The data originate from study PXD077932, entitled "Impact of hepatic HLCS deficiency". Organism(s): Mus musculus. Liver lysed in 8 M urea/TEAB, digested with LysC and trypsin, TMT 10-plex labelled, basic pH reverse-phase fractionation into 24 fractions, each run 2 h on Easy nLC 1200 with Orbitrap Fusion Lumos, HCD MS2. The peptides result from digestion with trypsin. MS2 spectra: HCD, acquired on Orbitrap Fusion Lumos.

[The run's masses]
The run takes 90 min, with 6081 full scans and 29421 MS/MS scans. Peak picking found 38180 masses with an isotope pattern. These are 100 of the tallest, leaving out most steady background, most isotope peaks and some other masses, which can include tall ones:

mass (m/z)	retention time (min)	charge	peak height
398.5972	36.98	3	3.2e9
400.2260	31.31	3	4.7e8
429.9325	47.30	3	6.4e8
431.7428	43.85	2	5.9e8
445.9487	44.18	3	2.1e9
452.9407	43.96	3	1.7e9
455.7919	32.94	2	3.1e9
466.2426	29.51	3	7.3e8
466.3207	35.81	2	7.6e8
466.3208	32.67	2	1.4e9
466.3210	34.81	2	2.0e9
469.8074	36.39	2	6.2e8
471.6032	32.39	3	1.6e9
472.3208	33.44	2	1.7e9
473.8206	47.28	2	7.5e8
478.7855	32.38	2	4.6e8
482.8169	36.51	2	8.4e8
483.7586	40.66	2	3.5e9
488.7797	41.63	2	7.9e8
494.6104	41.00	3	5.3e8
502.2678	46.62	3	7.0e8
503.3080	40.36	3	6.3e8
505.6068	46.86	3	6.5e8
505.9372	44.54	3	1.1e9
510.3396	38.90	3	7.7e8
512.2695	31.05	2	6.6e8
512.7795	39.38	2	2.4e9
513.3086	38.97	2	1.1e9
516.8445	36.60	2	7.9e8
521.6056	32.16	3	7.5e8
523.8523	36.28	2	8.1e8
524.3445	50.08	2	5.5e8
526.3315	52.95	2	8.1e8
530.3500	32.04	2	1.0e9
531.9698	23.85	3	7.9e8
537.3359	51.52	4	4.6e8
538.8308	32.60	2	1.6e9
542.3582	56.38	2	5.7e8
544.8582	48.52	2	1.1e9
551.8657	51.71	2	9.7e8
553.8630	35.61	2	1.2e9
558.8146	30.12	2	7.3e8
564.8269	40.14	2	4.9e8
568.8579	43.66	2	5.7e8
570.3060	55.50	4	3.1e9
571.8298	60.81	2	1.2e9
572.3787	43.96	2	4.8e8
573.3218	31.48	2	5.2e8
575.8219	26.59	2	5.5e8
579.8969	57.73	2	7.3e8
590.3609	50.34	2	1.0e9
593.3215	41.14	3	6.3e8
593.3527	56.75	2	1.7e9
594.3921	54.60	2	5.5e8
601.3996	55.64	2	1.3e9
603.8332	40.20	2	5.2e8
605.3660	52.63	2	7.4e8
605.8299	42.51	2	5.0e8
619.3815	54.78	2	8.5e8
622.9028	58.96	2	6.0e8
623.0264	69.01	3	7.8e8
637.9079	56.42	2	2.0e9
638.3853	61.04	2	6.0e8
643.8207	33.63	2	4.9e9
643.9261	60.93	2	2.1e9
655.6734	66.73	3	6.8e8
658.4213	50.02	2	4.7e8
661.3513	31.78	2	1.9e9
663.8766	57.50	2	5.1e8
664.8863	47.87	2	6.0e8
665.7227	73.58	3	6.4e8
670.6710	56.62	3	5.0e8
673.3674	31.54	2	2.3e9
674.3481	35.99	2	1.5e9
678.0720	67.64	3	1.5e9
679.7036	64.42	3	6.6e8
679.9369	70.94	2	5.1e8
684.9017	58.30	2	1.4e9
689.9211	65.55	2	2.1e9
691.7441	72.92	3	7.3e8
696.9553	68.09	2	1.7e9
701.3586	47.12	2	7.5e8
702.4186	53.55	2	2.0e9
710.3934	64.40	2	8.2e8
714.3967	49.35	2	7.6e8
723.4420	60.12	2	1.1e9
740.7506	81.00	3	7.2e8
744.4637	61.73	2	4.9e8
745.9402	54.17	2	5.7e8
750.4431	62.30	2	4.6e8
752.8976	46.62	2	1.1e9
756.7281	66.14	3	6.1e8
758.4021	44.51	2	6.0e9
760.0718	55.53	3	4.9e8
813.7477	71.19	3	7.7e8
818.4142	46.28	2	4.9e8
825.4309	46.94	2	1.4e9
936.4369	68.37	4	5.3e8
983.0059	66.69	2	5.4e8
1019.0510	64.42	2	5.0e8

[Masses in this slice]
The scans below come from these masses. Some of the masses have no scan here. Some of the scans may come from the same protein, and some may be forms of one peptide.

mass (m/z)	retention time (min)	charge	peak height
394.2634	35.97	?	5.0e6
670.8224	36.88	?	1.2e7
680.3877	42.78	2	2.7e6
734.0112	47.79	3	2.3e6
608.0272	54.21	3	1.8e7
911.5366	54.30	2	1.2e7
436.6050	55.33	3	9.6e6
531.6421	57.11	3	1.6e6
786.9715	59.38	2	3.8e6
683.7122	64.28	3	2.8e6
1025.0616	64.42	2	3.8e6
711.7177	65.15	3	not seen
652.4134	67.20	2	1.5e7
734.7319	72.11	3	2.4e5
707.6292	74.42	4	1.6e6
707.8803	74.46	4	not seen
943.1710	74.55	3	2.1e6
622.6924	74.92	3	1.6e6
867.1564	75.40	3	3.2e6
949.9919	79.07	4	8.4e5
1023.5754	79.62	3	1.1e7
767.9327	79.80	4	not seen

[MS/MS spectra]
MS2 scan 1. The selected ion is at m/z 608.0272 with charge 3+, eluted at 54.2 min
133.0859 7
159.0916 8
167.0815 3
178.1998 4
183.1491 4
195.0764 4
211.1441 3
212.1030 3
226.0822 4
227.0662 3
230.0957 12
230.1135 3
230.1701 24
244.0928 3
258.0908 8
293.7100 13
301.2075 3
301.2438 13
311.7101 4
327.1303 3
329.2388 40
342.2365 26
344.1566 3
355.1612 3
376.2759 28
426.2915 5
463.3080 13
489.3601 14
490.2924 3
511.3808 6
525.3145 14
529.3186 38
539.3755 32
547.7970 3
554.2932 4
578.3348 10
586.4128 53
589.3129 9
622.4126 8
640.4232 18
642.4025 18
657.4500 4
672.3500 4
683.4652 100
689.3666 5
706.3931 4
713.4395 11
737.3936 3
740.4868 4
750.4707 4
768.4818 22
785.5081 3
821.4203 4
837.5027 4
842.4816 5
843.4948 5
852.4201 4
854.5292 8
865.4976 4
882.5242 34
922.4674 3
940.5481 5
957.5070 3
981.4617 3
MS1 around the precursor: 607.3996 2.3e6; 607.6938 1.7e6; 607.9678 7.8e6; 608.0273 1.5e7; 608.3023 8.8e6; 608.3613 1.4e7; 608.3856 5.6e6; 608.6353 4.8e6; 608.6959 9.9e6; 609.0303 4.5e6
Candidate peptides: {"(+229.16)-VPITQNPC(+57.02)PPLK(+229.16)": "99%"}
Labelled peaks: 683.4652 = y4, 586.4128 = y3, 329.2388 = b1, 882.5242 = b6, 539.3755 = b3, 376.2759 = y1, 342.2365 = y4 2+, 230.1701 = intact tag, 768.4818 = b5, 640.4232 = b4, 489.3601 = y2, 301.2438 = a1, 293.7100 = y3 2+, 230.0957 = int PC(+57.02)-CO, 622.4126 = b4-H2O, 854.5292 = a6, 258.0908 = int PC(+57.02), 511.3808 = a3, 843.4948 = y5, 940.5481 = y6, 426.2915 = b2, 750.4707 = b5-H2O, 183.1491 = int PI-CO, 554.2932 = int PITQN, 740.4868 = a5, 865.4976 = b6-NH3, 344.1566 = int TQN, 230.1135 = int TQ, 212.1030 = int NP, 211.1441 = int PI

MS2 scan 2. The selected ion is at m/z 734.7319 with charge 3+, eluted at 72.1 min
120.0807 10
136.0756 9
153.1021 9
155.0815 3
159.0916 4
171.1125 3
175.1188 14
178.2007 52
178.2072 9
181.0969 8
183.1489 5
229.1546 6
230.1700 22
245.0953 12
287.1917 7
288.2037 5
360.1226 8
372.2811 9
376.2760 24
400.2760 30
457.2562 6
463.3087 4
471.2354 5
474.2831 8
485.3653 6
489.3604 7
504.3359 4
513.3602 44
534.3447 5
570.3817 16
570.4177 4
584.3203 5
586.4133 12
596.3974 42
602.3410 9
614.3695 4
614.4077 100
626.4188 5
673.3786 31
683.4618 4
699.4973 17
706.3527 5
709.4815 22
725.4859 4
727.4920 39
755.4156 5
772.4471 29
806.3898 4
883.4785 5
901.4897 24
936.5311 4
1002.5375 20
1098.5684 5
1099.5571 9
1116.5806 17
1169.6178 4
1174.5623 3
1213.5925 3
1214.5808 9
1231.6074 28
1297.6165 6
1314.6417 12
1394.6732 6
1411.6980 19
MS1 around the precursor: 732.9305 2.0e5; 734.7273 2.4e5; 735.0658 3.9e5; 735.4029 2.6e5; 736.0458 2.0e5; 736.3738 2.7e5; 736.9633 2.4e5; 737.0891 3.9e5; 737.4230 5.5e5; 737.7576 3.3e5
Candidate peptides: {"(+229.16)-GLLTIPM(+15.99)DNTEVAQWLR": "99%"}
Labelled peaks: 614.4077 = b4, 513.3602 = b3, 596.3974 = b4-H2O, 727.4920 = b5, 673.3786 = y5, 400.2760 = b2, 772.4471 = y6, 1231.6074 = y10, 901.4897 = y7, 709.4815 = b5-H2O, 230.1700 = intact tag, 1002.5375 = y8, 1411.6980 = y12-CH4SO, 699.4973 = a5, 1116.5806 = y9, 175.1188 = y1, 1314.6417 = y11-CH4SO, 586.4133 = a4, 245.0953 = int PM(+15.99), 602.3410 = y4, 372.2811 = a2, 1099.5571 = y9-NH3, 1214.5808 = y10-NH3, 474.2831 = y3, 360.1226 = int PM(+15.99)D, 287.1917 = b1, 485.3653 = a3, 457.2562 = y3-NH3, 755.4156 = y6-NH3, 883.4785 = y7-H2O, 288.2037 = y2, 1098.5684 = y9-H2O, 159.0916 = imm W, 171.1125 = int VA, 1213.5925 = y10-H2O

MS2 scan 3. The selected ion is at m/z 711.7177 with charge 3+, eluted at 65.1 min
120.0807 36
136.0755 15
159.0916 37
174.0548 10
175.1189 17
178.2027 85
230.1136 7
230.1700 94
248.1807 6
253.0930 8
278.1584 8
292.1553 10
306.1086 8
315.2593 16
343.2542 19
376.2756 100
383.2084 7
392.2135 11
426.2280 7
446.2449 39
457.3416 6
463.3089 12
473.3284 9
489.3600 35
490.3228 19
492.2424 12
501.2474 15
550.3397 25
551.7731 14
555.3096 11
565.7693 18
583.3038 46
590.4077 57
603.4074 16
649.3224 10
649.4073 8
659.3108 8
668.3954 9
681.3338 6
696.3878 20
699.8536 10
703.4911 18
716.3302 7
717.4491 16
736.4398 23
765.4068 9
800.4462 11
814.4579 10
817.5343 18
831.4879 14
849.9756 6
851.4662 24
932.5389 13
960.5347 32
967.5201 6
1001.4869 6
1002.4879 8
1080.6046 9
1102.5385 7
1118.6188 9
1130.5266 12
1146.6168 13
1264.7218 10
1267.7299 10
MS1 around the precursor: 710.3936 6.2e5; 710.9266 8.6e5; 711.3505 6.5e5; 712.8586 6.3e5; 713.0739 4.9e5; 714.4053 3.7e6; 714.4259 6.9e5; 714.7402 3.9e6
Candidate peptides: {"(+229.16)-TDHLSW(+31.99)EWNLTIK(+229.16)": "90%"}
Labelled peaks: 376.2756 = y1, 230.1700 = intact tag, 590.4077 = y3, 583.3038 = b3, 446.2449 = b2, 159.0916 = imm W, 489.3600 = y2, 696.3878 = b4, 565.7693 = b7 2+, 703.4911 = y4, 817.5343 = y5, 501.2474 = b6 2+, 492.2424 = b6-H2O 2+, 1130.5266 = b7, 392.2135 = b5 2+, 555.3096 = a3, 292.1553 = b3 2+, 668.3954 = a4, 765.4068 = b5-H2O, 306.1086 = int SW(+31.99), 253.0930 = int DH, 1102.5385 = a7, 383.2084 = b5-H2O 2+, 1001.4869 = b6

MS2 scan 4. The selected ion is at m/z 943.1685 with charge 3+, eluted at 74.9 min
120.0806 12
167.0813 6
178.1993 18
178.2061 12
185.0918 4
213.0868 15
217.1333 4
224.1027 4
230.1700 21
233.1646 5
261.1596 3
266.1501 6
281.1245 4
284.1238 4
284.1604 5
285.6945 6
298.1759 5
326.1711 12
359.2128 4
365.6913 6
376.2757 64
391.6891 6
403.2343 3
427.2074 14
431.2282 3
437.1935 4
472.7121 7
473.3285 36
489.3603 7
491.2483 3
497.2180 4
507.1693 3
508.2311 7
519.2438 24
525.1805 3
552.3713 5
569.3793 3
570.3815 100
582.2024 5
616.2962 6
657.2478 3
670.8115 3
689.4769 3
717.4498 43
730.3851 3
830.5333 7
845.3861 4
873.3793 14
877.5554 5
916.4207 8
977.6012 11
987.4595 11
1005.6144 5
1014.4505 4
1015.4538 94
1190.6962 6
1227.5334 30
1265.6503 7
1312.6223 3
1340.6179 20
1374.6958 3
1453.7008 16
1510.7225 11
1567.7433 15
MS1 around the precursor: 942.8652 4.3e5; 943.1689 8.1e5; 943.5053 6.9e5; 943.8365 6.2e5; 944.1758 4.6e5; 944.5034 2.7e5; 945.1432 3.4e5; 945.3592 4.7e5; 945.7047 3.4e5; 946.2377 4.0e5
Candidate peptides: {"(+229.16)-EC(+57.02)PPC(+57.02)AAPDLLGGPSVFIFPPK(+229.16)": "99%"}
Labelled peaks: 570.3815 = y3, 1015.4538 = b7, 376.2757 = y1, 717.4498 = y4, 473.3285 = y2, 1227.5334 = b9, 519.2438 = b2, 230.1700 = intact tag, 1340.6179 = b10, 1453.7008 = b11, 213.0868 = int PD, 1567.7433 = b13, 873.3793 = b5, 120.0806 = imm F, 326.1711 = int PDL, 977.6012 = y6, 1510.7225 = b12, 987.4595 = a7, 830.5333 = y5, 616.2962 = b3, 266.1501 = int PSV-H2O, 167.0813 = int PS-H2O, 285.6945 = y3 2+, 284.1604 = int PSV, 552.3713 = y3-H2O, 233.1646 = int FI-CO, 185.0918 = int PS, 845.3861 = a5, 497.2180 = int PPC(+57.02)AA, 359.2128 = b1, 284.1238 = int APD, 261.1596 = int FI, 1312.6223 = a10, 431.2282 = int PSVF, 491.2483 = a2

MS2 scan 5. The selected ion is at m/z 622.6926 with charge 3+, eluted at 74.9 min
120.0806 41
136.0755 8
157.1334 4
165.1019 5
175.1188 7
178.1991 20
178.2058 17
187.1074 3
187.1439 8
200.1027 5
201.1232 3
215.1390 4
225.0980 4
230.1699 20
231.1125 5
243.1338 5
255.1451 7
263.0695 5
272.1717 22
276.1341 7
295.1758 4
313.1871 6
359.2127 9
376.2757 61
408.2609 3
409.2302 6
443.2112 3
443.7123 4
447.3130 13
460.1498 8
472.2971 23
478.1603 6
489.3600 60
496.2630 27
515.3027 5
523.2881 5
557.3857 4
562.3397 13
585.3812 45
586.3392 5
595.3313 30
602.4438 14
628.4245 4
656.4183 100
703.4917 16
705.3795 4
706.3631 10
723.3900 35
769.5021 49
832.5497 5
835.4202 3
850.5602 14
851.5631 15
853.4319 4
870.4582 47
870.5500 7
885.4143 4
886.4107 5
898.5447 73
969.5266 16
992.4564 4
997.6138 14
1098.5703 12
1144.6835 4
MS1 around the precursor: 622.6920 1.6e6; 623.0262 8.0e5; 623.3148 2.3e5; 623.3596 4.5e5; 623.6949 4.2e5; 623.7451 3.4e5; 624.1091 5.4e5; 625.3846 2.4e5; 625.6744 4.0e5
Candidate peptides: {"QALIDM(+15.99)NTLFTLLK(+229.16)": "99%"}
Labelled peaks: 376.2757 = y1, 489.3600 = y2, 120.0806 = imm F, 230.1699 = intact tag, 703.4917 = y4, 851.5631 = y5 13C, 602.4438 = y3, 850.5602 = y5, 478.1603 = int DM(+15.99)NT, 313.1871 = b3, 200.1027 = b2, 523.2881 = b5-H2O, 832.5497 = y5-H2O, 885.4143 = b8-H2O, 295.1758 = b3-H2O, 408.2609 = b4-H2O

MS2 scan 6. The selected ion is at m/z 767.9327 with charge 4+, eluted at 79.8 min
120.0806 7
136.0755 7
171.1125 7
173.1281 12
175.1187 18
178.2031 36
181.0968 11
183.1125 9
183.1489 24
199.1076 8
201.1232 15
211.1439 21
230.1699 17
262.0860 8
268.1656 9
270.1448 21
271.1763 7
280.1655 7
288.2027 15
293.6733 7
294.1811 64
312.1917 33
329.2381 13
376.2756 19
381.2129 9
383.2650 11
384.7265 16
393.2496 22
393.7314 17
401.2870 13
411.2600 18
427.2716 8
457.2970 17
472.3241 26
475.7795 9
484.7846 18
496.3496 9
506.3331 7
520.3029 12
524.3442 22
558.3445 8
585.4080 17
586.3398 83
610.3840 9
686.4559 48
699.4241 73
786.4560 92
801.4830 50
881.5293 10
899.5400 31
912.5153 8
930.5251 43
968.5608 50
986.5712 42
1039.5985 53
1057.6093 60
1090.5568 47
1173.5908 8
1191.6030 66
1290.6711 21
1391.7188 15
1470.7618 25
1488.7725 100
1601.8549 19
Candidate peptides: {"(+229.16)-VQELSLSAPLTVLPTVTC(+57.02)EDTIAILR": "99%"}
Labelled peaks: 1488.7725 = y13, 786.4560 = b5, 586.3398 = b3, 699.4241 = b4, 1191.6030 = y10, 294.1811 = int PLT-H2O, 1057.6093 = b8, 1039.5985 = b8-H2O, 968.5608 = b7-H2O, 801.4830 = y7, 686.4559 = y6, 1090.5568 = y9, 930.5251 = y8, 986.5712 = b7, 312.1917 = int PLT, 899.5400 = b6, 472.3241 = y4, 1470.7618 = y13-H2O, 183.1489 = int PL-CO, 524.3442 = int PLTVL, 1290.6711 = y11, 211.1439 = int PL, 1601.8549 = y14, 175.1187 = y1, 411.2600 = int PLTV, 457.2970 = b2, 585.4080 = y5, 230.1699 = intact tag, 201.1232 = int LS, 288.2027 = y2, 1391.7188 = y12, 329.2381 = b1, 401.2870 = y3, 173.1281 = int LS-CO, 181.0968 = int PT-H2O, 881.5293 = b6-H2O, 183.1125 = int LS-H2O, 912.5153 = y8-H2O, 1173.5908 = y10-H2O, 199.1076 = int PT, 262.0860 = int TC(+57.02), 558.3445 = a3, 171.1125 = int PT-CO, 271.1763 = y2-NH3

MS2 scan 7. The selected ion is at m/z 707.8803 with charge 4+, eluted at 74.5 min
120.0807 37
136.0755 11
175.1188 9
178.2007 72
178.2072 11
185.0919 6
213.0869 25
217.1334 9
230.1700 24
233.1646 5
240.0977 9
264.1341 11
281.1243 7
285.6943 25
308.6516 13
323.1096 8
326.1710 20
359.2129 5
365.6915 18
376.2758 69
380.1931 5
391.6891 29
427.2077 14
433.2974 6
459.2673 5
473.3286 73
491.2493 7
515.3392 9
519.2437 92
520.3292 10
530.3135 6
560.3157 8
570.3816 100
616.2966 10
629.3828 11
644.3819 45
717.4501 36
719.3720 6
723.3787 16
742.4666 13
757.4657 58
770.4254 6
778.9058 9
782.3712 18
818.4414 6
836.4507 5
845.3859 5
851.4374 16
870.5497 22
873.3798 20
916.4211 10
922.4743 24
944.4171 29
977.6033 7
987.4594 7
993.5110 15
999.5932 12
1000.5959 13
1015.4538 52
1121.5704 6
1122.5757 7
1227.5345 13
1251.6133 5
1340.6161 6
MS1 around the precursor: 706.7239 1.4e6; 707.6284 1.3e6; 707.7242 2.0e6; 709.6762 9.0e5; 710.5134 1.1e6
Candidate peptides: {"(+229.16)-EC(+57.02)PPC(+57.02)AAPDLLGGPSVFIFPPK(+229.16) isolated at M+1": "99%"}
Labelled peaks: 570.3816 = y3, 519.2437 = b2, 473.3286 = y2, 376.2758 = y1, 1015.4538 = b7, 120.0807 = imm F, 717.4501 = y4, 944.4171 = b6, 213.0869 = int PD, 285.6943 = y3 2+, 230.1700 = intact tag, 326.1710 = int PDL, 873.3798 = b5, 1227.5345 = b9, 616.2966 = b3, 916.4211 = a6, 491.2493 = a2, 977.6033 = y6, 987.4594 = a7, 185.0919 = int PS, 1340.6161 = b10, 359.2129 = b1, 845.3859 = a5

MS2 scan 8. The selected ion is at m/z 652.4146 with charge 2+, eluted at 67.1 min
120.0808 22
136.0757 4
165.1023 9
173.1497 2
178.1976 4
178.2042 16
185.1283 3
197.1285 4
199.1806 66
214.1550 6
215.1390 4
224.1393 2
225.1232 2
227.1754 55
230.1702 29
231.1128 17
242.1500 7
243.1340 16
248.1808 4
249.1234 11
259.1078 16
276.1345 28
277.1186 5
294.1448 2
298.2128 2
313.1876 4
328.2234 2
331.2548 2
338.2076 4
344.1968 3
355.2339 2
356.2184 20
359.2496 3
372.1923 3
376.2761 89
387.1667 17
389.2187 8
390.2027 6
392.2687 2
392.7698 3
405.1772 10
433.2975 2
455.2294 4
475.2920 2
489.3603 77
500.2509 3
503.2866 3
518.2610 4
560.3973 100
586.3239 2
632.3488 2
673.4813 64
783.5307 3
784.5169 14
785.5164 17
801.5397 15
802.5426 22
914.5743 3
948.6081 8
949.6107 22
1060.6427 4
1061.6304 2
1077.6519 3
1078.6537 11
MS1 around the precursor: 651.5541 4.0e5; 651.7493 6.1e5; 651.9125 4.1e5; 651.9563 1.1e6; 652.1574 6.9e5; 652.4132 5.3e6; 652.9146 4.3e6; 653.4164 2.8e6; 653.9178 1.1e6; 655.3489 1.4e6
Candidate peptides: {"LLEFQLALK(+229.16)": "99%"}
Labelled peaks: 560.3973 = y3, 376.2761 = y1, 489.3603 = y2, 199.1806 = a2, 673.4813 = y4, 227.1754 = b2, 230.1702 = intact tag, 276.1345 = int FQ, 120.0808 = imm F, 356.2184 = b3, 387.1667 = int EFQ-H2O, 259.1078 = int EF-H2O, 243.1340 = int LE, 801.5397 = y5, 784.5169 = y5-NH3, 249.1234 = int EF-CO, 405.1772 = int EFQ, 389.2187 = int FQL, 948.6081 = y6, 242.1500 = int QL, 214.1550 = int QL-CO, 390.2027 = int LEF, 277.1186 = int EF, 518.2610 = int LEFQ, 215.1390 = int LE-CO, 313.1876 = int QLA, 338.2076 = b3-H2O, 1077.6519 = y7, 503.2866 = b4, 372.1923 = int LEF-H2O, 359.2496 = y1-NH3, 185.1283 = int LA, 328.2234 = a3, 298.2128 = int LAL, 225.1232 = int LE-H2O, 475.2920 = a4

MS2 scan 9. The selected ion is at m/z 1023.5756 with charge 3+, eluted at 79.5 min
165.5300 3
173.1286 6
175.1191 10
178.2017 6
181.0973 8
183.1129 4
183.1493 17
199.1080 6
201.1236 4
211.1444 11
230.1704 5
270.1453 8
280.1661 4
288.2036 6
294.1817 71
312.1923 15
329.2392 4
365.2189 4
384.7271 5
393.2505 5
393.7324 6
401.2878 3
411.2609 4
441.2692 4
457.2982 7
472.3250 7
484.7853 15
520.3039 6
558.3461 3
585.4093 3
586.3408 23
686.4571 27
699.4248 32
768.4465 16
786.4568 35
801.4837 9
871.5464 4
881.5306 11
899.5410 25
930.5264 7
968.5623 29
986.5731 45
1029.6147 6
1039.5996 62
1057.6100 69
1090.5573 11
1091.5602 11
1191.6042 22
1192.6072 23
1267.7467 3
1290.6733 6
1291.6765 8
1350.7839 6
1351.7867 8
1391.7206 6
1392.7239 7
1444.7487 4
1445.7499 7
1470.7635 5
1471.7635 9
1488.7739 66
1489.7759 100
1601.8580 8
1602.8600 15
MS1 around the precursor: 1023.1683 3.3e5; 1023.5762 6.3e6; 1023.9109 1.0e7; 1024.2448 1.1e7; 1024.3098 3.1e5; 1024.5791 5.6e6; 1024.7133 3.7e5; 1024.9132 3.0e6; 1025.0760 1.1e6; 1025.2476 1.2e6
The same neutral mass as scan 6, in a different charge state and at about the same time. The peaks in common include that scan's y7, y8, y9, y10, y11, y12, y13 and y14.
Candidate peptides: {"(+229.16)-VQELSLSAPLTVLPTVTC(+57.02)EDTIAILR": "99%"}
Labelled peaks: 1489.7759 = y13 13C, 294.1817 = int PLT-H2O, 1057.6100 = b8, 1488.7739 = y13, 1039.5996 = b8-H2O, 986.5731 = b7, 786.4568 = b5, 699.4248 = b4, 968.5623 = b7-H2O, 686.4571 = y6, 899.5410 = b6, 1192.6072 = y10 13C, 586.3408 = b3, 1191.6042 = y10, 183.1493 = int PL-CO, 768.4465 = b5-H2O, 312.1923 = int PLT, 1602.8600 = y14 13C, 211.1444 = int PL, 1091.5602 = y9 13C, 881.5306 = b6-H2O, 1090.5573 = y9, 175.1191 = y1, 1471.7635 = y13-H2O 13C, 801.4837 = y7, 1601.8580 = y14, 181.0973 = int PT-H2O, 1351.7867 = b11-H2O 13C, 1291.6765 = y11 13C, 1392.7239 = y12 13C, 472.3250 = y4, 930.5264 = y8, 457.2982 = b2, 1290.6733 = y11, 288.2036 = y2, 1391.7206 = y12, 1029.6147 = a8, 173.1286 = int LS-CO, 1350.7839 = b11-H2O, 199.1080 = int PT, 1470.7635 = y13-H2O, 230.1704 = intact tag, 329.2392 = b1, 201.1236 = int LS, 183.1129 = int LS-H2O, 871.5464 = a6, 411.2609 = int PLTV, 585.4093 = y5, 1267.7467 = b10, 558.3461 = a3, 401.2878 = y3

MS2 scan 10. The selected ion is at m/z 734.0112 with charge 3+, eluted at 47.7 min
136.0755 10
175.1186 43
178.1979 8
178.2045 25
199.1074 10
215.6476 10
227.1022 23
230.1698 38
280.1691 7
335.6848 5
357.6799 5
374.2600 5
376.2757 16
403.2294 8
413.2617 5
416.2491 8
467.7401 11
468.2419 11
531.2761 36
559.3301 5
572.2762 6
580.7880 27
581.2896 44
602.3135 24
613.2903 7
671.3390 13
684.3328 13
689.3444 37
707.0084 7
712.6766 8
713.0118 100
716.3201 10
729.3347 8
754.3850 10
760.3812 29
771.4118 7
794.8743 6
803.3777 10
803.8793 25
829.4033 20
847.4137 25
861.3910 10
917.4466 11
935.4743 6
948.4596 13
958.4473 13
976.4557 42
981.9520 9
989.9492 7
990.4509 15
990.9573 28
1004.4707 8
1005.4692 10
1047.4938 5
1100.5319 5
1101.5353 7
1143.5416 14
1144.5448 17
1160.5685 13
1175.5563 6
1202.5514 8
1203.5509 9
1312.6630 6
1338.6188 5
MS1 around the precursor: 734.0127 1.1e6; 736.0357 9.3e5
Candidate peptides: {"(+229.16)-WDASASEPEYM(+15.99)EEVRR": "99%"}
Labelled peaks: 175.1186 = y1, 976.4557 = b7, 230.1698 = intact tag, 689.3444 = b4, 531.2761 = b2, 760.3812 = b5, 847.4137 = b6, 602.3135 = b3, 829.4033 = b6-H2O, 1160.5685 = y9-CH4SO, 948.4596 = a7, 671.3390 = b4-H2O, 958.4473 = b7-H2O, 215.6476 = y3 2+, 136.0755 = imm Y, 1203.5509 = b9 13C, 416.2491 = b1, 1202.5514 = b9, 712.6766 = precursor-CH4SO 3+, 771.4118 = y6-CH4SO, 280.1691 = y4 2+, 413.2617 = y3-NH3, 335.6848 = y5-H2O 2+, 559.3301 = y4

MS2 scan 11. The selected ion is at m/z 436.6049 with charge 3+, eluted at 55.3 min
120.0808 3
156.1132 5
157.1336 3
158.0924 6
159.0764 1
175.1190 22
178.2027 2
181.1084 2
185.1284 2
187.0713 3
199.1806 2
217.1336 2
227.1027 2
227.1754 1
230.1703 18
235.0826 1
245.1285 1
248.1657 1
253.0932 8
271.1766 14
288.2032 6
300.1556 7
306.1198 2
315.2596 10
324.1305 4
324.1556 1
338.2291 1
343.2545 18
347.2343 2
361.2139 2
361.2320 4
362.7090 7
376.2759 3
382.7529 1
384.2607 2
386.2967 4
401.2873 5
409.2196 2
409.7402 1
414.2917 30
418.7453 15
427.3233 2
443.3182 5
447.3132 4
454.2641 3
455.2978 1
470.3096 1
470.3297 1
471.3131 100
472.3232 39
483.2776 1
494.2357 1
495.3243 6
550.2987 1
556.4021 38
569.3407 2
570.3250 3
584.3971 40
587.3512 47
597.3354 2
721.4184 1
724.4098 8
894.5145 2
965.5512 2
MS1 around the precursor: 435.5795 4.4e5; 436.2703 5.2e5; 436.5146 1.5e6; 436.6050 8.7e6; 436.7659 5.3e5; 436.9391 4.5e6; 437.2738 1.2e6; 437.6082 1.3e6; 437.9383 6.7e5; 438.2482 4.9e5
Candidate peptides: {"(+229.16)-LAGLHDAILR": "99%"}
Labelled peaks: 471.3131 = b3, 587.3512 = y5, 584.3971 = b4, 472.3232 = y4, 556.4021 = a4, 414.2917 = b2, 175.1190 = y1, 230.1703 = intact tag, 343.2545 = b1, 418.7453 = b6 2+, 271.1766 = y2-NH3, 315.2596 = a1, 253.0932 = int HD, 724.4098 = y6, 300.1556 = int DAI, 362.7090 = y6 2+, 288.2032 = y2, 158.0924 = y1-NH3, 443.3182 = a3, 401.2873 = y3, 386.2967 = a2, 361.2320 = b5 2+, 324.1305 = int HDA, 570.3250 = y5-NH3, 157.1336 = int AI-CO, 187.0713 = int DA, 454.2641 = b7 2+, 185.1284 = int AI, 965.5512 = y9, 894.5145 = y8, 384.2607 = y3-NH3, 199.1806 = int IL-CO, 569.3407 = y5-H2O, 409.7402 = b6-H2O 2+, 159.0764 = int DA-CO, 227.1754 = int IL, 455.2978 = y4-NH3, 483.2776 = y9 2+

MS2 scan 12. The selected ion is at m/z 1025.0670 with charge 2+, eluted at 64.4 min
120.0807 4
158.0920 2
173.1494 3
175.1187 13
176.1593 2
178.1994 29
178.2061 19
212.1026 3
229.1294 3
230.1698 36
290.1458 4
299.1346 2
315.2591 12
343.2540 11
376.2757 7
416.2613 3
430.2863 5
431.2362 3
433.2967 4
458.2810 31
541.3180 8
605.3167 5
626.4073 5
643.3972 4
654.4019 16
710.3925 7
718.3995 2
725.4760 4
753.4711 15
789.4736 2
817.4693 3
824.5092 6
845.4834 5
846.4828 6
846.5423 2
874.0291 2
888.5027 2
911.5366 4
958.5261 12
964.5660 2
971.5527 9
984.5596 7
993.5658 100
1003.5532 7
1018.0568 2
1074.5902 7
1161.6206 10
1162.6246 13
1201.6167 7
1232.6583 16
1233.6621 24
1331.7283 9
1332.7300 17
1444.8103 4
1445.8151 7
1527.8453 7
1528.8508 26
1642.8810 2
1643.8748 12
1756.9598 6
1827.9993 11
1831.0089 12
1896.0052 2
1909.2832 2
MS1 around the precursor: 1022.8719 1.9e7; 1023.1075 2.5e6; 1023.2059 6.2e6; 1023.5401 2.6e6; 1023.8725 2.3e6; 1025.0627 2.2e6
Candidate peptides: {"(+229.16)-LDM(+15.99)LVASAGTGGTITGIAR": "99%"}
Labelled peaks: 230.1698 = intact tag, 458.2810 = b2, 654.4019 = b4-CH4SO, 1232.6583 = y14, 753.4711 = b5-CH4SO, 175.1187 = y1, 1162.6246 = y13 13C, 315.2591 = a1, 343.2540 = b1, 1161.6206 = y13, 1331.7283 = y15, 541.3180 = b3-CH4SO, 1003.5532 = y11, 1074.5902 = y12, 1445.8151 = y16 13C, 1527.8453 = y17-CH4SO, 824.5092 = b6-CH4SO, 605.3167 = b3, 430.2863 = a2, 845.4834 = y9, 1444.8103 = y16, 911.5366 = b7-CH4SO, 416.2613 = y4, 229.1294 = y2-NH3, 817.4693 = b5, 1642.8810 = y18-CH4SO, 789.4736 = a5, 888.5027 = b6, 718.3995 = b4, 158.0920 = y1-NH3

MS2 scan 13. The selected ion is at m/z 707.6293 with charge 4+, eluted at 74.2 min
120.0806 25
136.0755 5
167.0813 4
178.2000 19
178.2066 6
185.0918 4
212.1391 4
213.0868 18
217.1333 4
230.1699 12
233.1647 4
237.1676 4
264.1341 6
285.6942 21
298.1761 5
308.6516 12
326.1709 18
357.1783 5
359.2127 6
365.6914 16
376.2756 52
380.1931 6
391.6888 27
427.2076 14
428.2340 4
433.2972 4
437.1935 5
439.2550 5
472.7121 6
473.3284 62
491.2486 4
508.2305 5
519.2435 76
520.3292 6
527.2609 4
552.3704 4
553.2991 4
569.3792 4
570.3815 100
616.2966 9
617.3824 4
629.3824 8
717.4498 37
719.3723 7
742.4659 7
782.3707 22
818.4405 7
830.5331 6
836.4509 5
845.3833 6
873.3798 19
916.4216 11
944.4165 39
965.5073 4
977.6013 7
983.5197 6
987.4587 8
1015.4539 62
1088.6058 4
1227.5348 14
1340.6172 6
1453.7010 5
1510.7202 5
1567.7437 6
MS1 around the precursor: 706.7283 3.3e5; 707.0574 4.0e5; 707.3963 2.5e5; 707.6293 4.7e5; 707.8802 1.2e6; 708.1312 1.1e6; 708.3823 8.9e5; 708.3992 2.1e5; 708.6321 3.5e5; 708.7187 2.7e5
Same neutral mass as scan 4, at another charge. Recurring here: that scan's b13, y1, y2, y3, y3 2+, y4, y5 and y6.
Candidate peptides: {"(+229.16)-EC(+57.02)PPC(+57.02)AAPDLLGGPSVFIFPPK(+229.16)": "99%"}
Labelled peaks: 570.3815 = y3, 519.2435 = b2, 473.3284 = y2, 1015.4539 = b7, 376.2756 = y1, 944.4165 = b6, 717.4498 = y4, 120.0806 = imm F, 285.6942 = y3 2+, 873.3798 = b5, 213.0868 = int PD, 326.1709 = int PDL, 1227.5348 = b9, 230.1699 = intact tag, 916.4216 = a6, 616.2966 = b3, 987.4587 = a7, 977.6013 = y6, 1340.6172 = b10, 1567.7437 = b13, 359.2127 = b1, 845.3833 = a5, 830.5331 = y5, 1453.7010 = b11, 439.2550 = int PDLL, 1510.7202 = b12, 167.0813 = int PS-H2O, 491.2486 = a2, 552.3704 = y3-H2O, 553.2991 = int PDLLGG, 185.0918 = int PS, 237.1676 = y2 2+

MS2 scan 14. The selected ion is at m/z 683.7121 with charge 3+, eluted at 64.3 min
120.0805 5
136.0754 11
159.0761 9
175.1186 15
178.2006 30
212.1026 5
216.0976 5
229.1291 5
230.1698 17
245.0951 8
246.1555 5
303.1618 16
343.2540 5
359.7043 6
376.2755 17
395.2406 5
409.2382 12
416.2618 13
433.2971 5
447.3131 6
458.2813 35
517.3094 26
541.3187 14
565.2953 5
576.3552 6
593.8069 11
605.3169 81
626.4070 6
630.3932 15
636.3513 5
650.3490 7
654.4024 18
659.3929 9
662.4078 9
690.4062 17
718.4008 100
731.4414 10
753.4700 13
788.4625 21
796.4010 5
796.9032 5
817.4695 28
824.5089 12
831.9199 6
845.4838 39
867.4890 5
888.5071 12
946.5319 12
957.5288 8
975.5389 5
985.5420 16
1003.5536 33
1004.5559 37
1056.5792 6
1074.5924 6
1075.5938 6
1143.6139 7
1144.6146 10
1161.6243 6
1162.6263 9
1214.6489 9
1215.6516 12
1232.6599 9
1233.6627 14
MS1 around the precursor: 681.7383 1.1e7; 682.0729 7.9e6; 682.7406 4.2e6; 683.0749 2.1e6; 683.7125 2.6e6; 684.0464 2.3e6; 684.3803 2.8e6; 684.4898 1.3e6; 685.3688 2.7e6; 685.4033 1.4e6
Same neutral mass as scan 12, in a different charge state and at about the same time. Shared peaks include that scan's b6, y1, y4, y9, y11, y12, y13 and y14.
Candidate peptides: {"(+229.16)-LDM(+15.99)LVASAGTGGTITGIAR": "99%"}
Labelled peaks: 718.4008 = b4, 605.3169 = b3, 845.4838 = y9, 1004.5559 = y11 13C, 458.2813 = b2, 1003.5536 = y11, 817.4695 = b5, 517.3094 = y5, 788.4625 = y8, 654.4024 = b4-CH4SO, 230.1698 = intact tag, 690.4062 = a4, 985.5420 = y11-H2O, 175.1186 = y1, 630.3932 = y6, 541.3187 = b3-CH4SO, 753.4700 = b5-CH4SO, 416.2618 = y4, 946.5319 = y10, 1215.6516 = y14-H2O 13C, 824.5089 = b6-CH4SO, 888.5071 = b6, 1144.6146 = y13-H2O 13C, 731.4414 = y7, 1232.6599 = y14, 1214.6489 = y14-H2O, 159.0761 = int AS, 957.5288 = b7-H2O, 1143.6139 = y13-H2O, 1075.5938 = y12 13C, 1074.5924 = y12, 1056.5792 = y12-H2O, 1161.6243 = y13, 343.2540 = b1, 246.1555 = y2, 229.1291 = y2-NH3, 216.0976 = int SAG, 975.5389 = b7

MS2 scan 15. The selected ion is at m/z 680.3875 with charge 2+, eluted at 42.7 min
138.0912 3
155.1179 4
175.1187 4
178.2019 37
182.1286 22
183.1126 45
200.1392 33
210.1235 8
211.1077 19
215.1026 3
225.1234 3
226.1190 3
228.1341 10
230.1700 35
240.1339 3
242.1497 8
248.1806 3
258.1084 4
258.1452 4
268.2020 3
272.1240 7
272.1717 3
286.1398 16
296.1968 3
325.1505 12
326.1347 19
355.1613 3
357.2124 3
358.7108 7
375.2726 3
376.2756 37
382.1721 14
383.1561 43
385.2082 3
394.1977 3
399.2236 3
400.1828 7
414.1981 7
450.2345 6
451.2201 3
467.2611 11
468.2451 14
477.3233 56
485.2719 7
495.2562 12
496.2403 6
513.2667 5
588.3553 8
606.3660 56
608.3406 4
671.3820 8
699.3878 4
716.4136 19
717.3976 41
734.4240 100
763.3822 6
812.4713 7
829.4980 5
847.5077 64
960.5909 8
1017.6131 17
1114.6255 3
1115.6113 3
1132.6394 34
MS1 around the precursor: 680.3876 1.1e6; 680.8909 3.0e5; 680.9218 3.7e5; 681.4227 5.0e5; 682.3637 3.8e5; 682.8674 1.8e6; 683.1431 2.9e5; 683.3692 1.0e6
Candidate peptides: {"QVDGLIQETK(+229.16)": "99%"}
Labelled peaks: 734.4240 = y4, 847.5077 = y5, 606.3660 = y3, 477.3233 = y2, 383.1561 = b4-NH3, 717.3976 = y4-NH3, 376.2756 = y1, 230.1700 = intact tag, 1132.6394 = y8, 200.1392 = a2, 211.1077 = b2-NH3, 716.4136 = y4-H2O, 326.1347 = b3-NH3, 1017.6131 = y7, 286.1398 = int DGL, 382.1721 = b4-H2O, 495.2562 = b5-H2O, 325.1505 = b3-H2O, 228.1341 = b2, 210.1235 = b2-H2O, 671.3820 = precursor-H2O 2+, 588.3553 = y3-H2O, 960.5909 = y6, 242.1497 = int IQ, 485.2719 = a5, 272.1240 = int VDG, 400.1828 = b4, 496.2403 = b5-NH3, 513.2667 = b5, 829.4980 = y5-H2O, 608.3406 = b6-H2O, 258.1084 = int QE, 1114.6255 = y8-H2O, 385.2082 = int VDGL, 1115.6113 = y8-NH3, 215.1026 = int VD, 399.2236 = int DGLI

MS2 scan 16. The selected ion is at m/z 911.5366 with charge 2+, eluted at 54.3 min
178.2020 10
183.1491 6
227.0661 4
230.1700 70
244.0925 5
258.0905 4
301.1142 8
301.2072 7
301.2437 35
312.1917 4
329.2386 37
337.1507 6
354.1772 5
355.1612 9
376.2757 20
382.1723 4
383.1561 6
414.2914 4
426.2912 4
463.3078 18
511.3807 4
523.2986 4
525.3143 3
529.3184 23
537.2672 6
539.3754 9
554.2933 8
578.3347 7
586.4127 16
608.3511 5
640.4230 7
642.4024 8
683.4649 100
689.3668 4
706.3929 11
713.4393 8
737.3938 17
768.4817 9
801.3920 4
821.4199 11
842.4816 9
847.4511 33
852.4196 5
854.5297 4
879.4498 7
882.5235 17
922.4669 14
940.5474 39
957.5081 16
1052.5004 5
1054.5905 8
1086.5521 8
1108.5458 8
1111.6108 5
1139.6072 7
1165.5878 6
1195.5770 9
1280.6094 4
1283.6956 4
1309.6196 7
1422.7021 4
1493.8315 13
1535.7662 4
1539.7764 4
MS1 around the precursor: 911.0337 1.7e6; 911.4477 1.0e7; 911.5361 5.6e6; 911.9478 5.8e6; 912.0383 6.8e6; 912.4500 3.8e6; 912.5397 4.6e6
The same neutral mass as scan 1, at another charge and at about the same time. Recurring here: scan 1's b3, b4, b5, b6, y1, y3, y4 and y6.
Candidate peptides: {"(+229.16)-VPITQNPC(+57.02)PPLK(+229.16)": "99%"}
Labelled peaks: 683.4649 = y4, 230.1700 = intact tag, 940.5474 = y6, 329.2386 = b1, 301.2437 = a1, 376.2757 = y1, 882.5235 = b6, 586.4127 = y3, 1493.8315 = y11, 768.4817 = b5, 539.3754 = b3, 1054.5905 = y7, 554.2933 = int PITQN, 640.4230 = b4, 1139.6072 = b8, 1111.6108 = a8, 1283.6956 = y9, 426.2912 = b2, 854.5297 = a6, 312.1917 = int PIT, 258.0905 = int PC(+57.02), 511.3807 = a3

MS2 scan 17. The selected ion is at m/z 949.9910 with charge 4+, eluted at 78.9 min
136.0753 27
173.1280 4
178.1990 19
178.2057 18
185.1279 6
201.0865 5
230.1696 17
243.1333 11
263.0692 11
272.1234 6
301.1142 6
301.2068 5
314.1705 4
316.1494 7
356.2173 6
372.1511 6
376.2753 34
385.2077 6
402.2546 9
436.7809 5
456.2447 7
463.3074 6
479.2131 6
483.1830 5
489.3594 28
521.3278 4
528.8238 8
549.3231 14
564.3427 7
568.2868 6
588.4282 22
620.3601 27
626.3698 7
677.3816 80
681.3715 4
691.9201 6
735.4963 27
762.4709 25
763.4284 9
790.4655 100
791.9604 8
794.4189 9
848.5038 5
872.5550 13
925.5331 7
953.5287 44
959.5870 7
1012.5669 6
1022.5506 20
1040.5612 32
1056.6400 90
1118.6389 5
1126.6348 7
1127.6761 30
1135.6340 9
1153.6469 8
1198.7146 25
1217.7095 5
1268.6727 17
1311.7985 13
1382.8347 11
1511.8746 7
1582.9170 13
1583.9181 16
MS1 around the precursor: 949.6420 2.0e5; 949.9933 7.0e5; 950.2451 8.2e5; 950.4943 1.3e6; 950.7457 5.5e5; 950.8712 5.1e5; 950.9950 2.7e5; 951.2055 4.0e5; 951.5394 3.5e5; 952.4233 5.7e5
Candidate peptides: {"(+229.16)-ATFAGLYSLDM(+15.99)GEEGDQAIAEALAAPSHFVLK(+229.16)": "99%"}
Labelled peaks: 790.4655 = b6, 1056.6400 = y7, 677.3816 = b5, 953.5287 = b7, 376.2753 = y1, 1040.5612 = b8, 1127.6761 = y8, 489.3594 = y2, 136.0753 = imm Y, 735.4963 = y4, 620.3601 = b4, 1198.7146 = y9, 762.4709 = a6, 588.4282 = y3, 1022.5506 = b8-H2O, 1268.6727 = b10, 230.1696 = intact tag, 1583.9181 = y13 13C, 549.3231 = b3, 872.5550 = y5, 1311.7985 = y10, 1582.9170 = y13, 1382.8347 = y11, 263.0692 = int DM(+15.99), 1135.6340 = b9-H2O, 402.2546 = b2, 528.8238 = y7 2+, 1153.6469 = b9, 791.9604 = y13 2+, 925.5331 = a7, 564.3427 = y8 2+, 959.5870 = y6, 316.1494 = int SLD, 1511.8746 = y12, 185.1279 = int AI, 568.2868 = int PSHFV, 272.1234 = int AEA, 691.9201 = y11 2+, 372.1511 = int GDQA, 385.2077 = int AIAE, 479.2131 = int YSLD, 301.1142 = int GDQ, 1012.5669 = a8, 301.2068 = b1, 201.0865 = int AE, 436.7809 = y5 2+, 848.5038 = y14 2+, 314.1705 = int IAE, 681.3715 = int PSHFVL, 521.3278 = a3

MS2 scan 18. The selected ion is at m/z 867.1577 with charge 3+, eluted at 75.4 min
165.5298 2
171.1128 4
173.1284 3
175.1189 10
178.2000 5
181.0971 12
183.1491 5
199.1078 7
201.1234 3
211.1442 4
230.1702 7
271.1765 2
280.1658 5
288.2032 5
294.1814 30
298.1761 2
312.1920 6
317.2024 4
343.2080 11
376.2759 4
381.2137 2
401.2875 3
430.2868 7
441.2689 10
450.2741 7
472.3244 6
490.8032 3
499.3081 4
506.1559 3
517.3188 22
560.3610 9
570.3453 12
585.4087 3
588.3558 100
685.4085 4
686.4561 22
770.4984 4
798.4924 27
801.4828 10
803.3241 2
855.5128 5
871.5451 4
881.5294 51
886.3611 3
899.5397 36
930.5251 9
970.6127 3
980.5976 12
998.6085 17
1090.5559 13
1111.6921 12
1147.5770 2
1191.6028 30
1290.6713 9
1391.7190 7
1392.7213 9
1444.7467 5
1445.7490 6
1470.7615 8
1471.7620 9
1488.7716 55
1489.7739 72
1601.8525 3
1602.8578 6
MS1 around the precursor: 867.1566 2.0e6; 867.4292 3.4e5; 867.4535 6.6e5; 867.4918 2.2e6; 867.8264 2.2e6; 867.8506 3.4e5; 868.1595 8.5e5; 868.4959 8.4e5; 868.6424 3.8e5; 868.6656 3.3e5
Relative to scan 6, this peptide measures about 469.25 Da lighter. The peaks in common include scan 6's y7, y8, y9, y10, y11, y12, y13 and y14. Shifted by that mass: that scan's b5 to 317.2024 (b1 here), b6 to 430.2868 (b2 here), b7 to 517.3188 (b3 here), b8 to 588.3558 (b4 here).
Candidate peptides: {"(+229.16)-SLSAPLTVLPTVTC(+57.02)EDTIAILR": "99%"}
Labelled peaks: 588.3558 = b4, 1489.7739 = y13 13C, 1488.7716 = y13, 881.5294 = b7-H2O, 899.5397 = b7, 1191.6028 = y10, 294.1814 = int PLT-H2O, 798.4924 = b6, 686.4561 = y6, 517.3188 = b3, 998.6085 = b8, 1090.5559 = y9, 980.5976 = b8-H2O, 570.3453 = b4-H2O, 1111.6921 = b9, 181.0971 = int PT-H2O, 801.4828 = y7, 175.1189 = y1, 930.5251 = y8, 1290.6713 = y11, 560.3610 = a4, 1392.7213 = y12 13C, 1471.7620 = y13-H2O 13C, 1470.7615 = y13-H2O, 430.2868 = b2, 1391.7190 = y12, 230.1702 = intact tag, 199.1078 = int PT, 472.3244 = y4, 312.1920 = int PLT, 280.1658 = int PTV-H2O, 288.2032 = y2, 183.1491 = int PL-CO, 770.4984 = a6, 871.5451 = a7, 171.1128 = int PT-CO, 317.2024 = b1, 499.3081 = b3-H2O, 685.4085 = b5, 211.1442 = int PL, 401.2875 = y3, 173.1284 = int LS-CO, 506.1559 = int TC(+57.02)ED, 585.4087 = y5, 201.1234 = int LS, 1601.8525 = y14, 970.6127 = a8, 271.1765 = y2-NH3, 298.1761 = int PTV

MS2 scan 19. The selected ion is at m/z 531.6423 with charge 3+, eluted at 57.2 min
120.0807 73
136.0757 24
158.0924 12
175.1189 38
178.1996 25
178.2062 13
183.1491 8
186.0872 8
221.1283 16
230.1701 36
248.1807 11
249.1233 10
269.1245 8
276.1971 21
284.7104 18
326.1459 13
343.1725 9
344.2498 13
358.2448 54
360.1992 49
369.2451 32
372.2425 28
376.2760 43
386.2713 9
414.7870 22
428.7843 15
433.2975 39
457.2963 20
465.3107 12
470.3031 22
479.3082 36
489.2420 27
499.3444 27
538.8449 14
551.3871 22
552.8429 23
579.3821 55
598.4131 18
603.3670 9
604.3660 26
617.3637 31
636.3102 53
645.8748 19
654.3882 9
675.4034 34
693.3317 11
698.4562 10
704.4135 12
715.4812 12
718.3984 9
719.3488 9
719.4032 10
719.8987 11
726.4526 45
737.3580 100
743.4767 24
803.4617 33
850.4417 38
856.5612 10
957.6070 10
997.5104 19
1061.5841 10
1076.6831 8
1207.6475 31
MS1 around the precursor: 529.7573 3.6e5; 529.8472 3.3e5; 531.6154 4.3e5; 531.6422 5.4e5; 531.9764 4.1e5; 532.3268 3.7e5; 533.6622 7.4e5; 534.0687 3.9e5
Candidate peptides: {"(+229.16)-RPIFITFEGQR": "99%"}
Labelled peaks: 737.3580 = y6, 120.0807 = imm F, 579.3821 = b3-NH3, 636.3102 = y5, 360.1992 = y3, 726.4526 = b4-NH3, 175.1189 = y1, 850.4417 = y7, 230.1701 = intact tag, 479.3082 = b6 2+, 617.3637 = b8 2+, 1207.6475 = y10, 372.2425 = b4 2+, 489.2420 = y4, 743.4767 = b4, 552.8429 = b7 2+, 470.3031 = b6-H2O 2+, 997.5104 = y8, 645.8748 = b9 2+, 221.1283 = int TF-CO, 428.7843 = b5 2+, 715.4812 = a4, 465.3107 = b2-H2O, 158.0924 = y1-NH3, 249.1233 = int TF, 856.5612 = b5, 957.6070 = b6, 719.3488 = y6-H2O, 386.2713 = b1, 343.1725 = y3-NH3, 186.0872 = int GQ

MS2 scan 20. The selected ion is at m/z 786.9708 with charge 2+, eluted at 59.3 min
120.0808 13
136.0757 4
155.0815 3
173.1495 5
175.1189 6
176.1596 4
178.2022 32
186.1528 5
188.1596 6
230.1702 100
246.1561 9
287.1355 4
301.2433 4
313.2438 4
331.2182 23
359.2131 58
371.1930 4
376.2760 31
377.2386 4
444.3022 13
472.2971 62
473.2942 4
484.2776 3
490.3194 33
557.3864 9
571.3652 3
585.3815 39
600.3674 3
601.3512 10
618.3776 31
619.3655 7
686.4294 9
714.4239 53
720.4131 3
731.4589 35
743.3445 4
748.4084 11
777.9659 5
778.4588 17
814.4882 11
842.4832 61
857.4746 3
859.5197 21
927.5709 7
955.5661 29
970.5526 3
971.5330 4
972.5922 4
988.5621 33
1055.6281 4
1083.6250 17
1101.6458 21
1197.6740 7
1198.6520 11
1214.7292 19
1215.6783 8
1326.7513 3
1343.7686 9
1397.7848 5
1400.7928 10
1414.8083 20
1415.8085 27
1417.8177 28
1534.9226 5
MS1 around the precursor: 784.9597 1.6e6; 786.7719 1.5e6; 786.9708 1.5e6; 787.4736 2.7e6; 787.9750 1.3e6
Candidate peptides: {"(+229.16)-ELIEQLQNK(+229.16)": "90%", "(+229.16)-EILEQLQNK(+229.16)": "10%"}
The I/L forms fit the peaks equally well.
Labelled peaks (top candidate): 230.1702 = intact tag, 472.2971 = b2, 842.4832 = b5, 359.2131 = b1, 714.4239 = b4, 585.3815 = b3, 731.4589 = y4, 988.5621 = y6, 490.3194 = y2, 376.2760 = y1, 618.3776 = y3, 955.5661 = b6, 331.2182 = a1, 859.5197 = y5, 1101.6458 = y7, 1214.7292 = y8, 778.4588 = precursor-NH3 2+, 1083.6250 = b7, 444.3022 = a2, 814.4882 = a5, 601.3512 = y3-NH3, 686.4294 = a4, 557.3864 = a3, 1197.6740 = b8, 927.5709 = a6, 777.9659 = precursor-H2O 2+, 473.2942 = y2-NH3, 371.1930 = int IEQ, 1055.6281 = a7, 971.5330 = y6-NH3, 970.5526 = y6-H2O, 484.2776 = int LIEQ, 600.3674 = y3-H2O

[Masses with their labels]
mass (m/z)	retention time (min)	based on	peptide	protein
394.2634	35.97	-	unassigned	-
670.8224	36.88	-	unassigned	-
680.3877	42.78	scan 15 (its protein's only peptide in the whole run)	QVDGLIQETK(+229.16)	Washc2 (rests on one peptide)
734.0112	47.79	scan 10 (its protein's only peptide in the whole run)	(+229.16)-WDASASEPEYM(+15.99)EEVRR	Mfn2 (rests on one peptide)
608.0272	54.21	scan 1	(+229.16)-VPITQNPC(+57.02)PPLK(+229.16)	Ig-like domain-containing protein (Q9D8L4)
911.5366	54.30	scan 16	(+229.16)-VPITQNPC(+57.02)PPLK(+229.16)	Ig-like domain-containing protein (Q9D8L4)
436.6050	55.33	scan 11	(+229.16)-LAGLHDAILR	Abcb7
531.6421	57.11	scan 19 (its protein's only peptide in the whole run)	(+229.16)-RPIFITFEGQR	Sigirr (rests on one peptide)
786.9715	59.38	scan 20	(+229.16)-ELIEQLQNK(+229.16)	Stip1 (or a close relative)
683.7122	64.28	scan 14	(+229.16)-LDM(+15.99)LVASAGTGGTITGIAR	Cbs
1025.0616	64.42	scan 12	(+229.16)-LDM(+15.99)LVASAGTGGTITGIAR	Cbs
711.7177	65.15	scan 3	(+229.16)-TDHLSW(+31.99)EWNLTIK(+229.16)	Arhgdia
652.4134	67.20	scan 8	LLEFQLALK(+229.16)	Stip1
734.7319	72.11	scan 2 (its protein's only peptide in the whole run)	(+229.16)-GLLTIPM(+15.99)DNTEVAQWLR	Gbf1 (rests on one peptide)
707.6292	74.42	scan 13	(+229.16)-EC(+57.02)PPC(+57.02)AAPDLLGGPSVFIFPPK(+229.16)	Ig-like domain-containing protein (Q9D8L4)
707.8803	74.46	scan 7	(+229.16)-EC(+57.02)PPC(+57.02)AAPDLLGGPSVFIFPPK(+229.16) isolated at M+1	Ig-like domain-containing protein (Q9D8L4)
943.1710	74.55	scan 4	(+229.16)-EC(+57.02)PPC(+57.02)AAPDLLGGPSVFIFPPK(+229.16)	Ig-like domain-containing protein (Q9D8L4)
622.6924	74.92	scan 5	QALIDM(+15.99)NTLFTLLK(+229.16)	Abcb7
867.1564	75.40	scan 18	(+229.16)-SLSAPLTVLPTVTC(+57.02)EDTIAILR	Cbs
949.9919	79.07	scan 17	(+229.16)-ATFAGLYSLDM(+15.99)GEEGDQAIAEALAAPSHFVLK(+229.16)	Gss
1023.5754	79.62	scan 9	(+229.16)-VQELSLSAPLTVLPTVTC(+57.02)EDTIAILR	Cbs
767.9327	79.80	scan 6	(+229.16)-VQELSLSAPLTVLPTVTC(+57.02)EDTIAILR	Cbs

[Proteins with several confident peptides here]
- Scans 1, 4, 7, 13 and 16: 2 peptides of Ig-like domain-containing protein (Q9D8L4). These scans cover residues 239-272 of its 473 residues.
- Scans 5 and 11: 2 peptides of Iron-sulfur clusters transporter ABCB7, mitochondrial (Abcb7, Q61102). These scans cover residues 436-449 and 584-593 of its 752 residues.
- Scans 6, 9, 12, 14 and 18: 3 peptides of Cystathionine beta-synthase (Cbs, Q91WT9). These scans cover residues 245-263 and 410-435 of its 561 residues.
- Scans 8 and 20: 2 peptides of Stress-induced-phosphoprotein 1 (Stip1, Q60864). These scans cover residues 154-162 and 407-415 of its 543 residues. 1 of the peptides could also come from a close relative.